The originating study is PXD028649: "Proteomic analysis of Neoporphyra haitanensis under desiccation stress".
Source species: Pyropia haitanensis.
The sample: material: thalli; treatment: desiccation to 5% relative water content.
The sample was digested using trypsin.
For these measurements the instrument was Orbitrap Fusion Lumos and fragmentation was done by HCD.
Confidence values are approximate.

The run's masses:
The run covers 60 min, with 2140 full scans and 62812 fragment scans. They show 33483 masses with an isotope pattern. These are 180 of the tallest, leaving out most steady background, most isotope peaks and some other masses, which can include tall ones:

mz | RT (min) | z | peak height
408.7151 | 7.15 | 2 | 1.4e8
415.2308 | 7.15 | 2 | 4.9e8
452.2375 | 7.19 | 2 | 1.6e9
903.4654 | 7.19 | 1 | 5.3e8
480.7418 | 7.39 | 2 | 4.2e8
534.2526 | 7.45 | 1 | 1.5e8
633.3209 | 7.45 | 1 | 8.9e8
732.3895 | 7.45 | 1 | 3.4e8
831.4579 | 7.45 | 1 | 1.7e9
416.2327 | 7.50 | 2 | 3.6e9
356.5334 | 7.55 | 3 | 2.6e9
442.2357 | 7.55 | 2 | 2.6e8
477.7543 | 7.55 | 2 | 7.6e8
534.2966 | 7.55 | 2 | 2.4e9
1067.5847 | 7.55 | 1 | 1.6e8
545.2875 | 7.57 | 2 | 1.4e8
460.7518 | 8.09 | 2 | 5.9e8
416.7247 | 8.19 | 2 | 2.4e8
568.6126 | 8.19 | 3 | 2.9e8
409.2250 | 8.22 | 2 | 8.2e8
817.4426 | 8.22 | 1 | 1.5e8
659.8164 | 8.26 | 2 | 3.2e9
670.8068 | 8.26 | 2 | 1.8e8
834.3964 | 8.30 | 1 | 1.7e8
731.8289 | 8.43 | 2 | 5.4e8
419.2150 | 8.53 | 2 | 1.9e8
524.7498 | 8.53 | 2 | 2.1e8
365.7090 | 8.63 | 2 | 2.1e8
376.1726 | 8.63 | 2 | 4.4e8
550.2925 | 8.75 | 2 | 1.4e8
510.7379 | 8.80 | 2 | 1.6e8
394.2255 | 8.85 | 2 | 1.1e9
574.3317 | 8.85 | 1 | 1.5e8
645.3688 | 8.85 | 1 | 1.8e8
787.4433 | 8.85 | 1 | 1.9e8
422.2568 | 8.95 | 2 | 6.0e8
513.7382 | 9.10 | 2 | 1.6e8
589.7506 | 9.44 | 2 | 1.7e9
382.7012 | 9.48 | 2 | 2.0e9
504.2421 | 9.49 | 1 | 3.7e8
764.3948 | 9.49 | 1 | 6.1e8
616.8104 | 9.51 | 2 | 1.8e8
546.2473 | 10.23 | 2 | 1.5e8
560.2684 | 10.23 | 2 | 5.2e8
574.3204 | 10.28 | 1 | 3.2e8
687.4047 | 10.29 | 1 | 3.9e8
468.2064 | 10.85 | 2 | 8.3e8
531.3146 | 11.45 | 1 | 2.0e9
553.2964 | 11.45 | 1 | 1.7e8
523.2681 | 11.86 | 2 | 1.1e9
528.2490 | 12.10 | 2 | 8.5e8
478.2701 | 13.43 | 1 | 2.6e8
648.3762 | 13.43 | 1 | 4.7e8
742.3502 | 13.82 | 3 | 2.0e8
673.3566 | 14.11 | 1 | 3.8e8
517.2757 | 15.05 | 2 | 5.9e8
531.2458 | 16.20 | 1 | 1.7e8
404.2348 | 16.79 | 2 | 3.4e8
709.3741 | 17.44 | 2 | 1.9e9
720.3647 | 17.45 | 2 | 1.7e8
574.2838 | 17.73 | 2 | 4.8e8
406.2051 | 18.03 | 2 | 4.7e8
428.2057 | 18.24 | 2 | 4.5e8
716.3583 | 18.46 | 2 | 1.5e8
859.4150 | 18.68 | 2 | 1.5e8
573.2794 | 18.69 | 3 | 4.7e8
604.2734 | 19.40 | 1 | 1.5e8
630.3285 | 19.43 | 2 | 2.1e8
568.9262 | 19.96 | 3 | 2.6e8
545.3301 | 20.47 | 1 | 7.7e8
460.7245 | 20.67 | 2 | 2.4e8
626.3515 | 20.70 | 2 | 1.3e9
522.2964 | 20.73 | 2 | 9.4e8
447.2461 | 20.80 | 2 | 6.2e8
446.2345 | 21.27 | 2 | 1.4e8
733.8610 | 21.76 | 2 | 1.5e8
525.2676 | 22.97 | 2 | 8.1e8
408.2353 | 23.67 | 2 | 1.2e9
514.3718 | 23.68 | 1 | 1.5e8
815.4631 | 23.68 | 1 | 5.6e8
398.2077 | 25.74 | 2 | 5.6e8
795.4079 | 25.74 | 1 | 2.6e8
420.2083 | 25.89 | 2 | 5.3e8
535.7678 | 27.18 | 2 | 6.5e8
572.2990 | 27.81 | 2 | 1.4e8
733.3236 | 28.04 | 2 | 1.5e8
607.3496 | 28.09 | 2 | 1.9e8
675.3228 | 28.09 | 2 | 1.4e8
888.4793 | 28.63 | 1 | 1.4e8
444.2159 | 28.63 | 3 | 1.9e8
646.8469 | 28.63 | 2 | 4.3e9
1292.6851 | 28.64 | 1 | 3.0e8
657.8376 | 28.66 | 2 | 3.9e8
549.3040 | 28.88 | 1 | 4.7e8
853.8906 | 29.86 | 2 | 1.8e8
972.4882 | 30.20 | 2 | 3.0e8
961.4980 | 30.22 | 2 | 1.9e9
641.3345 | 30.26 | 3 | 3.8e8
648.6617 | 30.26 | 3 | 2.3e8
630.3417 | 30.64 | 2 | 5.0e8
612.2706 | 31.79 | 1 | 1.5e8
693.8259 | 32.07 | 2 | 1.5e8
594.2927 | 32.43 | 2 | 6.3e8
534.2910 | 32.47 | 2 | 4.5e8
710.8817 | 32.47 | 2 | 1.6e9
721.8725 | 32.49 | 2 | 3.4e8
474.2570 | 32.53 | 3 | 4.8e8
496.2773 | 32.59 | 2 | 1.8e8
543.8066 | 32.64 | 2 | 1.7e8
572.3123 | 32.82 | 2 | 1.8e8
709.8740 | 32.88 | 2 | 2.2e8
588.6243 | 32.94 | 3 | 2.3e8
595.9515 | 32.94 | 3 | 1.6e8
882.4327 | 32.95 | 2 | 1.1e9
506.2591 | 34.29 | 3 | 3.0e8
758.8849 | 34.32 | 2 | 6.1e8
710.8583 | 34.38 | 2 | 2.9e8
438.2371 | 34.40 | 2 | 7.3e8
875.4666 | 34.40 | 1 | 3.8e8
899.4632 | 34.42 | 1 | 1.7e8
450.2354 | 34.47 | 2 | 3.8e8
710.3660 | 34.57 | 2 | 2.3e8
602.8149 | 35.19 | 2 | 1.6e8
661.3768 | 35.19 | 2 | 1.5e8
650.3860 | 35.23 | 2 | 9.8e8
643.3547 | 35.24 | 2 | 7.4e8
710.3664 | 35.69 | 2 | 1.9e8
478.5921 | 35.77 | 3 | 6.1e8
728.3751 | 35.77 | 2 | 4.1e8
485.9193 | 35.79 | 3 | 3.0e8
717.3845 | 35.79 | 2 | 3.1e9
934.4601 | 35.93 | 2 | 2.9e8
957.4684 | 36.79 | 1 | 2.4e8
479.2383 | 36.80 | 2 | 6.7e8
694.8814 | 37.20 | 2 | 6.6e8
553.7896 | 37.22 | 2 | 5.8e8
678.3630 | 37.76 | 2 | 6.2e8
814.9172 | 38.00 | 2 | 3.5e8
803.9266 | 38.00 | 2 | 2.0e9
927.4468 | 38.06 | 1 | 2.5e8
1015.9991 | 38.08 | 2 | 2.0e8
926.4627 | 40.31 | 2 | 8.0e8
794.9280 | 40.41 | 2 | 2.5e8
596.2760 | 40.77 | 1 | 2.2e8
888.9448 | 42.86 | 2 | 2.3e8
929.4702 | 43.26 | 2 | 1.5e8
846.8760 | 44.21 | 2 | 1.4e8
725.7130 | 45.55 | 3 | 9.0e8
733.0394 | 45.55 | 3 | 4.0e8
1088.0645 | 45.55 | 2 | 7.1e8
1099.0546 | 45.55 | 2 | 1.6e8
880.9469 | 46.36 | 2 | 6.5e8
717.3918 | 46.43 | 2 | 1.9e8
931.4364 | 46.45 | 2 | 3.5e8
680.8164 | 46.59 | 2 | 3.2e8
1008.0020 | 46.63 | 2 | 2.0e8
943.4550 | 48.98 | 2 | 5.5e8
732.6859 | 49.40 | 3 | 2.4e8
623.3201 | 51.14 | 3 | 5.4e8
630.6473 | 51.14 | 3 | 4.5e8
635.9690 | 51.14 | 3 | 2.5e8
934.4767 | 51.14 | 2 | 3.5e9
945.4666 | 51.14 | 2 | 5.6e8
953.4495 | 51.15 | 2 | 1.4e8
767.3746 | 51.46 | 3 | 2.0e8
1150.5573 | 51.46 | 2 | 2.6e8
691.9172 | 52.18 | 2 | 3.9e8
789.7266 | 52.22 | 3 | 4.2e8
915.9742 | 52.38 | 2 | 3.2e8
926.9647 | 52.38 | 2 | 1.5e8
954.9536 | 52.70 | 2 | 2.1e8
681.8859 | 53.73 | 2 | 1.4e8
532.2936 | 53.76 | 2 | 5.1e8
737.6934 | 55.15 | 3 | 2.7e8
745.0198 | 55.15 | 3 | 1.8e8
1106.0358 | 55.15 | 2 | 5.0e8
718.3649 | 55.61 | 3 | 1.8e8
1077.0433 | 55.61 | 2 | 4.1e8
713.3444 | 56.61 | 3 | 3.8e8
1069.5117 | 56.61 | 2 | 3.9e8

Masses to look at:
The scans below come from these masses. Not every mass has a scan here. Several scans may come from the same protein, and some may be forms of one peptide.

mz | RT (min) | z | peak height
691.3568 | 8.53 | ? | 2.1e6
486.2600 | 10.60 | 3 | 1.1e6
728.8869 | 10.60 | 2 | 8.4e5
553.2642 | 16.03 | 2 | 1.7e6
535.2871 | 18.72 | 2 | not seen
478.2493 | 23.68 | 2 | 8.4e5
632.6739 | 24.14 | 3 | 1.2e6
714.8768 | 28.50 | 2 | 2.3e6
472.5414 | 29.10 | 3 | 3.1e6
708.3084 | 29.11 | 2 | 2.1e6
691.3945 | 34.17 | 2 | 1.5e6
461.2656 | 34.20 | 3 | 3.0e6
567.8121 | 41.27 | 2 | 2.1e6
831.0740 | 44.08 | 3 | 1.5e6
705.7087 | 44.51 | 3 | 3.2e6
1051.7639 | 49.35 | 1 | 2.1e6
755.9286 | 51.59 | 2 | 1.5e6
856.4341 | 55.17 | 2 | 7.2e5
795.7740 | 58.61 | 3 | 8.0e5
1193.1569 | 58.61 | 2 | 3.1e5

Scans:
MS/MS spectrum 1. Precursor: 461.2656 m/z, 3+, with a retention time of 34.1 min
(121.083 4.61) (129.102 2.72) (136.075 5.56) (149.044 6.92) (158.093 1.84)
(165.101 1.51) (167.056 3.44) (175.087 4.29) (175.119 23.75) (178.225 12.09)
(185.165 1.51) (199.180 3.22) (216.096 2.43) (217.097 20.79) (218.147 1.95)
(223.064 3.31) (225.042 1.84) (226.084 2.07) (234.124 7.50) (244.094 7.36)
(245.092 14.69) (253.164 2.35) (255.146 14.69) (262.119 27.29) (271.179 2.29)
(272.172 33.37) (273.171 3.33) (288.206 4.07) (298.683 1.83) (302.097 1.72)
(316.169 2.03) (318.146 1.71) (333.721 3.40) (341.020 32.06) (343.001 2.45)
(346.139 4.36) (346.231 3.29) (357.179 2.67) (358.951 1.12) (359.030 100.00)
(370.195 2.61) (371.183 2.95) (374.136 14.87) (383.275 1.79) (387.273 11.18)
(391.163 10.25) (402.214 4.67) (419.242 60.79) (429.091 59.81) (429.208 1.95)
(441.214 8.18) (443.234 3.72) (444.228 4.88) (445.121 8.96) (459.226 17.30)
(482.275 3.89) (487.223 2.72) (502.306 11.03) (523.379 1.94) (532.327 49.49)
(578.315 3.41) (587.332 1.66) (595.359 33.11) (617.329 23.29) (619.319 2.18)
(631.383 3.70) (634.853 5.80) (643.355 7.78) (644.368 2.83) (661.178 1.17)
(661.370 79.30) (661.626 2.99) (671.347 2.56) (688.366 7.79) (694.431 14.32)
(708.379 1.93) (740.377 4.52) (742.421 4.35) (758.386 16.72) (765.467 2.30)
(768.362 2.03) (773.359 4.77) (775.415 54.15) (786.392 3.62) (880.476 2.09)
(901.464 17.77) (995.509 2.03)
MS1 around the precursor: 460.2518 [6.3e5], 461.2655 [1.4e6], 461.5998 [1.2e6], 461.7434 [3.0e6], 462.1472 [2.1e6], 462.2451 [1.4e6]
Identified fragments: y1 175.12 | y2 288.21 | y3 387.27 | y4 502.31 | y5 617.33 | y6 688.37 | y10²⁺ 578.32 | y11²⁺ 634.85 | b3 383.28 | b5 595.36 | b6 694.43 | b7 765.47 | b8 880.48 | b9 995.51 | y1-NH3 158.09 | y2-NH3 271.18 | y6-NH3 671.35 | a2 199.18
Suggested sequence: LLRPDVADDVLR, probability 0.99
From: Uncharacterized protein (I4F81_001592, A0ACC3BN27, Pyropia yezoensis)

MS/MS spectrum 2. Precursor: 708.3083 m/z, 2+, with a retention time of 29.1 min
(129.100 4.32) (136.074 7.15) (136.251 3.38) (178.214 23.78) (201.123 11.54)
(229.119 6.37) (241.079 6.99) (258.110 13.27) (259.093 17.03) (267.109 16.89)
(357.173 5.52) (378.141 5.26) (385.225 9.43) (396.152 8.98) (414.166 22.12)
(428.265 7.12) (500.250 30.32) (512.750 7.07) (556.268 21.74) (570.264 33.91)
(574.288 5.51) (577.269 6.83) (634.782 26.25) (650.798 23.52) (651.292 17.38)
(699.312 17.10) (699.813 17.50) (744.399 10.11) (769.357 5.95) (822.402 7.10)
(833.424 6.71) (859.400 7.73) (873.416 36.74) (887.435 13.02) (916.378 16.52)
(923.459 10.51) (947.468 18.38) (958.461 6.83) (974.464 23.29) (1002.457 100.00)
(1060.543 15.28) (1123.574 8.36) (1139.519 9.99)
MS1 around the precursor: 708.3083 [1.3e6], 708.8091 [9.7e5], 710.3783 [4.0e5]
Identified fragments: y3 414.17 | y7 916.38 | y10²⁺ 650.80 | b2 229.12 | b3 385.23 | b4 500.25 | b7 873.42 | b8 1002.46 | b9 1139.52 | b9²⁺ 570.26 | b10²⁺ 634.78 | y2-H2O 259.09 | y3-H2O 396.15 | a2 201.12 | a8 974.46 | p-H2O²⁺ 699.31 | int. EH 267.11 | p-H2O²⁺ M+1 699.81
Suggested sequence: DLRDPFEEHEE, probability 0.99
From: Protein PsbN (psbN, Q1XDG2, Pyropia yezoensis)

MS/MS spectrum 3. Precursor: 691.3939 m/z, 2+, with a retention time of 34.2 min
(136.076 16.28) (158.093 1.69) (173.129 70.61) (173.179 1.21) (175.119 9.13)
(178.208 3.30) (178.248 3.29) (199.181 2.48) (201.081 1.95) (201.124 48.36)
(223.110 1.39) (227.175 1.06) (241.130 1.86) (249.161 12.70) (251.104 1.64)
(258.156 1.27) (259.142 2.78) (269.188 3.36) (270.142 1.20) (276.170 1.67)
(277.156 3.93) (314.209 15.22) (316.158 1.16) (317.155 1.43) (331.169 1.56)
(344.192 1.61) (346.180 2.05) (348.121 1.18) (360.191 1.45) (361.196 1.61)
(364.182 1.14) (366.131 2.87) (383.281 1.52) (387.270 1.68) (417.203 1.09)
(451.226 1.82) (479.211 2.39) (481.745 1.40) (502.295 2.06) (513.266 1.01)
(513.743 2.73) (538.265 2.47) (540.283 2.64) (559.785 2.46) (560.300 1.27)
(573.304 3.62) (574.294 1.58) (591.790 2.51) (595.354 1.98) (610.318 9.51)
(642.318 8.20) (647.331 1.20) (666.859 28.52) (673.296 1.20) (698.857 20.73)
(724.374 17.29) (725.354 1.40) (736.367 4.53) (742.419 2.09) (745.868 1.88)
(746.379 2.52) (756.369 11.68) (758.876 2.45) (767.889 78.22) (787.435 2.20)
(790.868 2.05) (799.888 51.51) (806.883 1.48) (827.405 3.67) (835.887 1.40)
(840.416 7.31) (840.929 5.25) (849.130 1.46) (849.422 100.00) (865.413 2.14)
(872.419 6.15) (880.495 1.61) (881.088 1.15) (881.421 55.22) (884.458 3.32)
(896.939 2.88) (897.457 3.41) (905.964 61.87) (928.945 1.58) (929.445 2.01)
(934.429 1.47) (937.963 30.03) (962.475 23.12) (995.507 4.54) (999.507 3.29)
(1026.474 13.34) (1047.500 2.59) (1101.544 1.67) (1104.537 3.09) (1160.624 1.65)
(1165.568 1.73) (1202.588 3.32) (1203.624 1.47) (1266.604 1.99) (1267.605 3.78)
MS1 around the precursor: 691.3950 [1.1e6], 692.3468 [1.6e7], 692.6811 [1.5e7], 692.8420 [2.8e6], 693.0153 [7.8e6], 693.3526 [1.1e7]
Same neutral mass as scan 1, at another charge and at about the same time. Recurring here: that scan's b3, b5, b8, b9, y1, y3 and y4.
Identified fragments: y1 175.12 | y3 387.27 | y4 502.30 | y7 787.44 | y9 999.51 | b2 227.18 | b3 383.28 | b5 595.35 | b8 880.50 | b9 995.51 | y1-NH3 158.09 | y8-H2O 884.46 | a2 199.18
Suggested sequence: LLRPDVADDVLR, probability 0.90
From: Uncharacterized protein (I4F81_001592, A0ACC3BN27, Pyropia yezoensis)

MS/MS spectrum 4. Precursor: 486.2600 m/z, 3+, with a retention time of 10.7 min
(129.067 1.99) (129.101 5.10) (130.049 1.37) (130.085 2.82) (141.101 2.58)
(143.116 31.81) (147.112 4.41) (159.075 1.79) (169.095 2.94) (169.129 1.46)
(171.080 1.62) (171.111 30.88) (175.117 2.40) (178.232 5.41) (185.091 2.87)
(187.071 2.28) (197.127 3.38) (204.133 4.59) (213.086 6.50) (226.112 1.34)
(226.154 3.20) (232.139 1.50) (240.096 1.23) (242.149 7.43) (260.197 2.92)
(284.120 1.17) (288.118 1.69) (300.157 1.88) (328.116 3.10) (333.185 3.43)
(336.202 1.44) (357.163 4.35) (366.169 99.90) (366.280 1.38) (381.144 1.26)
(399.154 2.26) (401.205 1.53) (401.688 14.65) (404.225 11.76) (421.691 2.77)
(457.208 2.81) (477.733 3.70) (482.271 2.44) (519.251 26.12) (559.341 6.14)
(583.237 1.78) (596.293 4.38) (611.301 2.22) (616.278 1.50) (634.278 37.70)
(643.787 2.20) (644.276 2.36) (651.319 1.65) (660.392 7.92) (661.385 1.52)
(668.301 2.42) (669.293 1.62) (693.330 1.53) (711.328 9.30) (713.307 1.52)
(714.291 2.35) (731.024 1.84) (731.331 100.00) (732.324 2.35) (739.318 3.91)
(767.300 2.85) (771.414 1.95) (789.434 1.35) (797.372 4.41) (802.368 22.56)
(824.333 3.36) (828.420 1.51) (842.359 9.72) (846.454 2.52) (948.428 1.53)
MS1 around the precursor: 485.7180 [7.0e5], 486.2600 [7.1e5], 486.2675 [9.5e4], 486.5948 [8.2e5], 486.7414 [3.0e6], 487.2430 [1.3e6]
Identified fragments: y1 147.11 | y2 260.20 | y5 559.34 | y6 660.39 | y7 789.43 | y8 846.45 | b2 226.15 | b4 482.27 | b7 797.37 | y1-H2O 129.10 | y1-NH3 130.09 | y7-H2O 771.41 | b3-H2O 336.20 | b3-NH3²⁺ 169.10
Suggested sequence: KPQQEGETGEIIK, probability 0.90
From: Large ribosomal subunit protein uL24c (rpl24, M9PS09, Pyropia haitanensis)

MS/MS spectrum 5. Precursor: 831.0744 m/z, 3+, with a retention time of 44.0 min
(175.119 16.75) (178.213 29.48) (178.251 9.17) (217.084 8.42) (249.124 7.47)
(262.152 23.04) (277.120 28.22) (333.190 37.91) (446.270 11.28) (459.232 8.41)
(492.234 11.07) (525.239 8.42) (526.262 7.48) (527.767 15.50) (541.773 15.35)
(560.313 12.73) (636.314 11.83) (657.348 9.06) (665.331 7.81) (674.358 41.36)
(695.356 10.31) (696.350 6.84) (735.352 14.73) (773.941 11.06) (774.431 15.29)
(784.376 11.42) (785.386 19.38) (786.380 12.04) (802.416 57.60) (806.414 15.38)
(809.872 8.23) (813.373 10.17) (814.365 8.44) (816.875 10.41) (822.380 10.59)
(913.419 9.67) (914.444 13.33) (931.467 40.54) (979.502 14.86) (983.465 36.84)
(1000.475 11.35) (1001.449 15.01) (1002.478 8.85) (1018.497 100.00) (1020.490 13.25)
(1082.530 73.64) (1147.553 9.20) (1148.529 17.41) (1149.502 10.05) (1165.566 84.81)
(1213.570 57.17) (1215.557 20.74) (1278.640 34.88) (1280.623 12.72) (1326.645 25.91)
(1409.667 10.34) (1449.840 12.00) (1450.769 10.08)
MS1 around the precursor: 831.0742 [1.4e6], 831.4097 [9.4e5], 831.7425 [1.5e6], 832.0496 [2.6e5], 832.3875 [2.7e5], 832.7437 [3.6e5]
Identified fragments: y1 175.12 | y2 262.15 | y3 333.19 | y4 446.27 | y5 560.31 | y6 674.36 | y7 802.42 | y8 931.47 | y9 1018.50 | y10 1165.57 | y11 1278.64 | y12 1409.67 | b2 277.12 | b6 695.36 | b9 983.47 | b9²⁺ 492.23 | b10 1082.53 | b10²⁺ 541.77 | b11 1213.57 | b12 1326.65 | y7-NH3 785.39 | y8-NH3 914.44 | y9-H2O 1000.48 | y9-NH3 1001.45 | y10-H2O 1147.55 | y10-NH3 1148.53 | y12-H2O²⁺ 696.35 | a2 249.12 | int. SE 217.08 | int. PIHSSN 636.31
Suggested sequence: FEAPIHSSNVMLFSEQNNIASR, probability 0.99
From: Large ribosomal subunit protein uL24c (rpl24, M9PS09, Pyropia haitanensis)

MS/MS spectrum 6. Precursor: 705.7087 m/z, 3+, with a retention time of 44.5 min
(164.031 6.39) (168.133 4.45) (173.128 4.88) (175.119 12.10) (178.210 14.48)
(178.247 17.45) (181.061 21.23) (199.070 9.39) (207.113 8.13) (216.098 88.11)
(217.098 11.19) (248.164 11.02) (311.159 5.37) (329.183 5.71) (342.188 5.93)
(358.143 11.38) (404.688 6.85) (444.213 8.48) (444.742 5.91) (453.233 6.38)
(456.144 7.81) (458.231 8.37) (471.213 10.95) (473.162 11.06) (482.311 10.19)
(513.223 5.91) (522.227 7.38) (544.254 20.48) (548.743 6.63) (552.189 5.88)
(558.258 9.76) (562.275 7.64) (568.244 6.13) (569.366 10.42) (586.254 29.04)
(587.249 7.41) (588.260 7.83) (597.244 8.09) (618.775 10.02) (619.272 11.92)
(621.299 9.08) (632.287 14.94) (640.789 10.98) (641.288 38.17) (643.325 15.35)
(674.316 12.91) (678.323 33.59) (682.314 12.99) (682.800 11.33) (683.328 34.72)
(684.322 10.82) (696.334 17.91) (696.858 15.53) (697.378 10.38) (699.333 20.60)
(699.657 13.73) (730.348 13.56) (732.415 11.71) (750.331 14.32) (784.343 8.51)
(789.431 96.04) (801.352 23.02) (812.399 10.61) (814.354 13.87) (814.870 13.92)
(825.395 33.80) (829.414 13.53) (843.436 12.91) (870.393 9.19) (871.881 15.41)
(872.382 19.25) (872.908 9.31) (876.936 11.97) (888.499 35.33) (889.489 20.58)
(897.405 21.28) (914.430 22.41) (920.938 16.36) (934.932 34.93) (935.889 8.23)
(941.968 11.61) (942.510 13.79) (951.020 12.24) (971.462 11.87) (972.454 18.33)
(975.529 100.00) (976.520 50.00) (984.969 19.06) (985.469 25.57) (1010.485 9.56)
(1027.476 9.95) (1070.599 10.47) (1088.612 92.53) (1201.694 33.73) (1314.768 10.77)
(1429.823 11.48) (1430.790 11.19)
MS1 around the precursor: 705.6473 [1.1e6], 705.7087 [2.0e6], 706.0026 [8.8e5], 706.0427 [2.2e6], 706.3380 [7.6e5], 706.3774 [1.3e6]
Identified fragments: y3²⁺ 173.13 | y4 482.31 | y6 732.42 | y7 789.43 | y8 888.50 | y8²⁺ 444.74 | y9 975.53 | y10 1088.61 | y11 1201.69 | y12 1314.77 | y13 1429.82 | b2 216.10 | b3 329.18 | b4 444.21 | b5 558.26 | b7 801.35 | b8 914.43 | y10-H2O 1070.60 | b2-NH3 199.07 | b8-NH3 897.41 | b9-NH3 1010.49 | b16-H2O²⁺ 876.94 | int. DNQD 473.16
Suggested sequence: SQIDNQDLILSVGYSHVVK, probability 0.99
From: Large ribosomal subunit protein uL6c (rpl6, M9PQZ1, Pyropia haitanensis)

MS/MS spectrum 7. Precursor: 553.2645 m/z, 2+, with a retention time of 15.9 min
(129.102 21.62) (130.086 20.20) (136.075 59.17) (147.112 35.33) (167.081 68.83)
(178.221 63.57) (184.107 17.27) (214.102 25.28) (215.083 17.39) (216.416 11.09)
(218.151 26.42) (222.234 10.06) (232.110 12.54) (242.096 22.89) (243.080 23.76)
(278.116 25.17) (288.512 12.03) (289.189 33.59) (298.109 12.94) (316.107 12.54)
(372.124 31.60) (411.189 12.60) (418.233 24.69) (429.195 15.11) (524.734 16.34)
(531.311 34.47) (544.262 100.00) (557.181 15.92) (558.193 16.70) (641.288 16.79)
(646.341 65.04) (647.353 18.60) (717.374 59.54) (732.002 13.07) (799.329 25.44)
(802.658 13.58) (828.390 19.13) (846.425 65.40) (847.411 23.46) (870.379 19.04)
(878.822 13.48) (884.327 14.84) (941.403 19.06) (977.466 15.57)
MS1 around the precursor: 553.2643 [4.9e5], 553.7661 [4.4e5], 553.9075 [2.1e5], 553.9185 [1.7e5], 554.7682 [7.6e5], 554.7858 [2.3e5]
Identified fragments: y1 147.11 | y2 218.15 | y3 289.19 | y4 418.23 | y5 531.31 | y6 646.34 | y7 717.37 | y8 846.43 | y9 977.47 | y1-H2O 129.10 | y1-NH3 130.09 | b2-H2O 242.10 | b2-NH3 243.08 | b3-NH3 372.12 | b5-NH3 558.19 | b7-H2O 799.33 | b8-H2O 870.38 | b9-H2O 941.40 | a2 232.11 | p-H2O²⁺ 544.26
Suggested sequence: QMEADLEAAK, probability 0.99
From: Uncharacterized protein (I4F81_002868, A0ACC3BQN6, Pyropia yezoensis)

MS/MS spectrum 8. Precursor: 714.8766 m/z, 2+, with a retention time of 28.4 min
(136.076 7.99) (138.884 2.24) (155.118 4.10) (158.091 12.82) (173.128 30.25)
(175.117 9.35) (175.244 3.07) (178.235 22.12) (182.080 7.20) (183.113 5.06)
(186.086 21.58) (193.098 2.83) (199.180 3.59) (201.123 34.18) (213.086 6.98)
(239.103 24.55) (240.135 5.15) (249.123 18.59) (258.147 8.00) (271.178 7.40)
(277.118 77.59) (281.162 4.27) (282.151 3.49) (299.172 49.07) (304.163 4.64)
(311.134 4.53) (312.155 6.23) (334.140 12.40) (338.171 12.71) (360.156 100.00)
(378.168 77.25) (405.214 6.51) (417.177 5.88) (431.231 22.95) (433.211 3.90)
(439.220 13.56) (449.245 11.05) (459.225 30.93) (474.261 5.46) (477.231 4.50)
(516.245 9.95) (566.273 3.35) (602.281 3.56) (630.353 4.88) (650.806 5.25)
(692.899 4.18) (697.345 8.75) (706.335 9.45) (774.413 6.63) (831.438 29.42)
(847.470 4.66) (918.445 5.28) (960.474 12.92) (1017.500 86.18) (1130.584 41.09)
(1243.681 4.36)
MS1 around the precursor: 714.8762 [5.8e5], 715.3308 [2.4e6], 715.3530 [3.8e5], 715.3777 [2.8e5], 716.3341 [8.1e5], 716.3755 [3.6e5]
Identified fragments: none
Suggested sequence: unassigned

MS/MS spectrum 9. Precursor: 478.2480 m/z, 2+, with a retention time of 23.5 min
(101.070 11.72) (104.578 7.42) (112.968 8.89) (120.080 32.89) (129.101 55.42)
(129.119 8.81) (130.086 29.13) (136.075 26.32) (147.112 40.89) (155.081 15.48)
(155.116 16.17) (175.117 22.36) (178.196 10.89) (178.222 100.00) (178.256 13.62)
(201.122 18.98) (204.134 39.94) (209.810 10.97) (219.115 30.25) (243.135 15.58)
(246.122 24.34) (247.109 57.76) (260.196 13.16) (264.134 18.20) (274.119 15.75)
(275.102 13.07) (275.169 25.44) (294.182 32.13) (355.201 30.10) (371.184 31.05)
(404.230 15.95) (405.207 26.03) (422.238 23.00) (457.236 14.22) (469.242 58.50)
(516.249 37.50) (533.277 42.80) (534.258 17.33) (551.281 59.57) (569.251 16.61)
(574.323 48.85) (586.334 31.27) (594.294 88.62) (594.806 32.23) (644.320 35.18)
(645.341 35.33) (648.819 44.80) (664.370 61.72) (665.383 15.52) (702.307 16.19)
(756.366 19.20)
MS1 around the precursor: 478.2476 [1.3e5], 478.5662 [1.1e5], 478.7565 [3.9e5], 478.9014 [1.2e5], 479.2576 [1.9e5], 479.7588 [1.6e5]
Identified fragments: y1 147.11 | y2 294.18 | y3 422.24 | y4 551.28 | y5 664.37 | b3 405.21 | b4 534.26 | y1-H2O 129.10 | y1-NH3 130.09 | y3-H2O 404.23 | y4-H2O 533.28 | b2-H2O 274.12 | b2-NH3 275.10 | b4-H2O 516.25 | a1 101.07 | a2 264.13 | p-H2O²⁺ 469.24 | F immonium 120.08 | Y immonium 136.08
Suggested sequence: QYLEQFK, probability 0.90
From: UTP--glucose-1-phosphate uridylyltransferase (glugp, A0A1J0I8U6, Pyropia haitanensis)

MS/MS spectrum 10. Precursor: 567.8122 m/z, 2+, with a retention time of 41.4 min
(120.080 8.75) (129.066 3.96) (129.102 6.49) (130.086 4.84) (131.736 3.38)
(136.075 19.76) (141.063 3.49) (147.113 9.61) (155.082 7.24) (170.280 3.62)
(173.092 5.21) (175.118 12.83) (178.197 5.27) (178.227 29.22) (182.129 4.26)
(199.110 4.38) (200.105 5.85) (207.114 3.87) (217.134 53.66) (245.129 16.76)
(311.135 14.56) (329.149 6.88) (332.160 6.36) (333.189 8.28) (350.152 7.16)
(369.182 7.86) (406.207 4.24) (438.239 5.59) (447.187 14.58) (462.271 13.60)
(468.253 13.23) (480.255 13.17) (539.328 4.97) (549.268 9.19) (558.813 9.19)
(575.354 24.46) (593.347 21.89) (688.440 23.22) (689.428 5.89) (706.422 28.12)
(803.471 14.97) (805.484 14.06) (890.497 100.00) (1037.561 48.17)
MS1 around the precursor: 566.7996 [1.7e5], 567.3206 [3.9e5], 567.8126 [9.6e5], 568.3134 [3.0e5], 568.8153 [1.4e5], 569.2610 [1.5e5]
Identified fragments: y1 175.12 | y4 462.27 | y5 575.35 | y6 688.44 | y7 803.47 | y8 890.50 | y9 1037.56 | b2 245.13 | b3 332.16 | b4 447.19 | a2 217.13 | p-H2O²⁺ 558.81 | F immonium 120.08
Suggested sequence: PFSDIITSVR, probability 0.99
From: Cytochrome b559 subunit alpha (psbE, Q1XD96, Pyropia yezoensis)

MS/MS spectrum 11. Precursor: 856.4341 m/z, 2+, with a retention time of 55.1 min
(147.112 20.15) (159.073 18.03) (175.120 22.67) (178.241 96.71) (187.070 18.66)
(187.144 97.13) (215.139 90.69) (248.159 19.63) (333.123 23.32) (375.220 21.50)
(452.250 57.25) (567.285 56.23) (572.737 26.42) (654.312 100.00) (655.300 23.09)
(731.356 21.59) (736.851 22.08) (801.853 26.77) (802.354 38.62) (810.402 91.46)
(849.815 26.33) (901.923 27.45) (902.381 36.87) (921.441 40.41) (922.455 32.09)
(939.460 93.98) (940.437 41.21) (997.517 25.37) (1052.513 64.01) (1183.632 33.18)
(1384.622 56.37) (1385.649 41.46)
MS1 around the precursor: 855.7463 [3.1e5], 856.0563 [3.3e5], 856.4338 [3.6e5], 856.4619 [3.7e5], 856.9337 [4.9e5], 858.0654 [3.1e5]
Identified fragments: y1 147.11 | y2 248.16 | y4 452.25 | y5 567.29 | y6 654.31 | y8 810.40 | y9 939.46 | y10 1052.51 | y13 1384.62 | b2 215.14 | y9-H2O 921.44 | a2 187.14 | int. EG 187.07 | int. SNM 333.12
Suggested sequence: TLISNMIEGVSN(+0.98)GFTK, probability 0.98
From: Large ribosomal subunit protein uL6c (rpl6, M9PQZ1, Pyropia haitanensis)

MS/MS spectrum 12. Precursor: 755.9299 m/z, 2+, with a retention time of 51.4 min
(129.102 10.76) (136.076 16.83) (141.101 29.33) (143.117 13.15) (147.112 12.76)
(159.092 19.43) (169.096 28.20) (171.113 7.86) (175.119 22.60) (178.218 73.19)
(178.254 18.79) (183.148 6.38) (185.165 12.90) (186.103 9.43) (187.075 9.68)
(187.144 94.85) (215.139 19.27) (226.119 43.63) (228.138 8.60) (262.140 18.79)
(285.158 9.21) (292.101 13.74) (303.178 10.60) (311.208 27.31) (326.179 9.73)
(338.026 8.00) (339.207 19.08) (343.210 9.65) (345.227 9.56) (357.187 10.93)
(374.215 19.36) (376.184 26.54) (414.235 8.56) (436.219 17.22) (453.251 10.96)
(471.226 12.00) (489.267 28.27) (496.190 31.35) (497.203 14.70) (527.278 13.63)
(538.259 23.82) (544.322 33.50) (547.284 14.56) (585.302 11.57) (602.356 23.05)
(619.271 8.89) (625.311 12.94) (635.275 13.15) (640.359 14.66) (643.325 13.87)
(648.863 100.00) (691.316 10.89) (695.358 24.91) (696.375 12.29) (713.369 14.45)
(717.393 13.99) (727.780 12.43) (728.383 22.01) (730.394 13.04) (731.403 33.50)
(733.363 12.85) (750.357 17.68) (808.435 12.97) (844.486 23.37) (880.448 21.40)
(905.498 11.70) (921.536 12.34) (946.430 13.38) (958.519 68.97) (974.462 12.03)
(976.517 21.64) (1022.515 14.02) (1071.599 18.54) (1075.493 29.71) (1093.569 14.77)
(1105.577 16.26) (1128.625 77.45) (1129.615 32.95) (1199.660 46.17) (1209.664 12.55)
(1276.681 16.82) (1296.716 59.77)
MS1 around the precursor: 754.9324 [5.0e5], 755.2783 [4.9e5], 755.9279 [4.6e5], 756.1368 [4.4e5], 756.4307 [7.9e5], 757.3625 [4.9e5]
Identified fragments: y1 147.11 | y2 262.14 | y3 376.18 | y4 489.27 | y5 602.36 | y6 731.40 | y7 844.49 | y8 958.52 | y9 1071.60 | y10 1128.63 | y11 1199.66 | y12 1296.72 | y12²⁺ 648.86 | b2 215.14 | y1-H2O 129.10 | y7-NH3²⁺ 414.24 | y12-NH3²⁺ 640.36 | a2 187.14 | int. PAG 226.12 | int. GIN 285.16
Suggested sequence: TLPAGINLEILNDK, probability 0.99
From: Large ribosomal subunit protein uL6c (rpl6, M9PQZ1, Pyropia haitanensis)

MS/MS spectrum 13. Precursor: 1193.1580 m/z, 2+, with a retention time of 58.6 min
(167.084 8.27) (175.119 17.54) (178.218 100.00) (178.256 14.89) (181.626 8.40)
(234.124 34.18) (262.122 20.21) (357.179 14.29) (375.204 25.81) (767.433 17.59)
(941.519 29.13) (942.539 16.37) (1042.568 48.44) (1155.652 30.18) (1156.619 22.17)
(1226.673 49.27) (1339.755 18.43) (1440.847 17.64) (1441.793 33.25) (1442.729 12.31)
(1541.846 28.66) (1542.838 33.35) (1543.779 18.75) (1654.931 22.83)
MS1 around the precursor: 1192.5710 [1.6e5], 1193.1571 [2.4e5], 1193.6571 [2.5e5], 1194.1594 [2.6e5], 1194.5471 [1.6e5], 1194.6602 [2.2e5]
Identified fragments: y1 175.12 | y8 941.52 | y9 1042.57 | y10 1155.65 | y11 1226.67 | y12 1339.76 | y15 1654.93 | b2 262.12 | b3 375.20 | b15 1541.85 | a2 234.12 | int. PSAT 357.18 | b15 M+1 1542.84
Suggested sequence: NFIPSATLTTLAITPENEALLR, probability 0.90
From: Uncharacterized protein (I4F81_000975, A0ACC3BKC3, Pyropia yezoensis)

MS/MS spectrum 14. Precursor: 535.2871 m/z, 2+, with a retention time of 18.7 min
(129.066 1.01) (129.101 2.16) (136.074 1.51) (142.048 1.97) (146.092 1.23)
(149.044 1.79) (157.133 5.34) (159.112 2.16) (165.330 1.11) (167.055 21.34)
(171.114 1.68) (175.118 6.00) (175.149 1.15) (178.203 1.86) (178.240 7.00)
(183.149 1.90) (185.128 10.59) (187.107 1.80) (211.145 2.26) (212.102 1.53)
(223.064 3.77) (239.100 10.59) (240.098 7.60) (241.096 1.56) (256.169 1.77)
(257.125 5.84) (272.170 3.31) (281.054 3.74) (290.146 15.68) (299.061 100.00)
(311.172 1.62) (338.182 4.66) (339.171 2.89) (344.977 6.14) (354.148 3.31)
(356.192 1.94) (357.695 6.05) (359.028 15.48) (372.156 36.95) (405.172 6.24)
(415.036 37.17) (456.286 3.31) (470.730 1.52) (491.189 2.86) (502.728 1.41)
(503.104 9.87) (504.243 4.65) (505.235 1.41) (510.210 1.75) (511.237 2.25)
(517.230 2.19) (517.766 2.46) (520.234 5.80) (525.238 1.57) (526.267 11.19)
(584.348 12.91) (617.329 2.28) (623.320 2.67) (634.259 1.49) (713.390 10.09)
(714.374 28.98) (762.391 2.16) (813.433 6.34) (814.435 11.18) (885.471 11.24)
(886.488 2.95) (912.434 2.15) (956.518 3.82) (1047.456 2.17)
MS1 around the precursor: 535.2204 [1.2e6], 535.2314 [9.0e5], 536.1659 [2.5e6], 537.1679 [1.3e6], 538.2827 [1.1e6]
Identified fragments: y1 175.12 | y2 290.15 | y3 405.17 | y4 504.24 | y5 617.33 | y6 714.37 | y6²⁺ 357.70 | y7 813.43 | b2 257.13 | b3 356.19 | b2-NH3 240.10 | b3-H2O 338.18 | b3-NH3 339.17
Suggested sequence: QQVPLVN(+0.98)DR, probability 0.99
From: Cytochrome b559 subunit alpha (psbE, Q1XD96, Pyropia yezoensis)

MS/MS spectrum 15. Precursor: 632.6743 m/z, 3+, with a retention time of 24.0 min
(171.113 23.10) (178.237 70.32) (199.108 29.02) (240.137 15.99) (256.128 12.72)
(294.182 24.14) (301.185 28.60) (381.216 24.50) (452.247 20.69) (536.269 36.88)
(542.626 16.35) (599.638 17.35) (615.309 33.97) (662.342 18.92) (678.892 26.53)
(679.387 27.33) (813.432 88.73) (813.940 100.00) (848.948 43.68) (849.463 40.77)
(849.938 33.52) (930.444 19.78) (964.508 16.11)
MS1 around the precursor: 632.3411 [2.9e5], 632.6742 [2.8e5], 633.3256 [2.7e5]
Identified fragments: y6 662.34 | y7²⁺ 381.22 | y12²⁺ 678.89 | y15²⁺ 813.43 | y15³⁺ 542.63 | y16²⁺ 848.95 | b2 199.11 | a2 171.11 | int. PTG 256.13 | y12²⁺ M+1 679.39 | y15²⁺ M+1 813.94
Suggested sequence: TPAPGDQRPTIVPTGPYK as its M+1 isotope, probability 0.90
From: Uncharacterized protein (I4F81_001592, A0ACC3BN27, Pyropia yezoensis)

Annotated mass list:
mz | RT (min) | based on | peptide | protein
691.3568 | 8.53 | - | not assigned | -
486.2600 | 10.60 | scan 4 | KPQQEGETGEIIK | rpl24
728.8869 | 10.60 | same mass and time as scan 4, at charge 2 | KPQQEGETGEIIK | rpl24
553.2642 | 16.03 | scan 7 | QMEADLEAAK | Uncharacterized protein (A0ACC3BQN6)
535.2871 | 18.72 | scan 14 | QQVPLVN(+0.98)DR | psbE
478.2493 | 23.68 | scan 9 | QYLEQFK | glugp
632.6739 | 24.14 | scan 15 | TPAPGDQRPTIVPTGPYK as its M+1 isotope | Uncharacterized protein (A0ACC3BN27)
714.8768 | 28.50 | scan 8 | not assigned | -
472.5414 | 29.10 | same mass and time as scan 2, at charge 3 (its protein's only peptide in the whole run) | DLRDPFEEHEE | psbN (rests on one peptide)
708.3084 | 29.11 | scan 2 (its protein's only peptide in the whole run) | DLRDPFEEHEE | psbN (rests on one peptide)
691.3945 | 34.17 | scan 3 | LLRPDVADDVLR | Uncharacterized protein (A0ACC3BN27)
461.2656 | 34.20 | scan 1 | LLRPDVADDVLR | Uncharacterized protein (A0ACC3BN27)
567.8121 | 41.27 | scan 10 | PFSDIITSVR | psbE
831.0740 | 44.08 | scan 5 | FEAPIHSSNVMLFSEQNNIASR | rpl24
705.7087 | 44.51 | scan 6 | SQIDNQDLILSVGYSHVVK | rpl6
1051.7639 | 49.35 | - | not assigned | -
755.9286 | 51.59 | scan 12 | TLPAGINLEILNDK | rpl6
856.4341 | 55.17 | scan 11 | TLISNMIEGVSN(+0.98)GFTK | rpl6
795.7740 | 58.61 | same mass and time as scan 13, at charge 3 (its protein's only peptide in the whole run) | NFIPSATLTTLAITPENEALLR | Uncharacterized protein (A0ACC3BKC3) (rests on one peptide)
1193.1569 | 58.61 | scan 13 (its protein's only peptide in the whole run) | NFIPSATLTTLAITPENEALLR | Uncharacterized protein (A0ACC3BKC3) (rests on one peptide)

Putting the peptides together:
- Scans 1, 3 and 15: 2 peptides of Uncharacterized protein (I4F81_001592, A0ACC3BN27, Pyropia yezoensis). These scans cover residues 82-93 and 103-120 of its 189 residues.
- Scans 4 and 5: 2 peptides of Large ribosomal subunit protein uL24c (rpl24, M9PS09, Pyropia haitanensis). These scans cover residues 59-93 of its 116 residues.
- Scans 6, 11 and 12: 3 peptides of Large ribosomal subunit protein uL6c (rpl6, M9PQZ1, Pyropia haitanensis). These scans cover residues 36-49, 70-85 and 96-114 of its 180 residues.
- Scans 10 and 14: 2 peptides of Cytochrome b559 subunit alpha (psbE, Q1XD96, Pyropia yezoensis). These scans cover residues 10-19 and 62-70 of its 84 residues.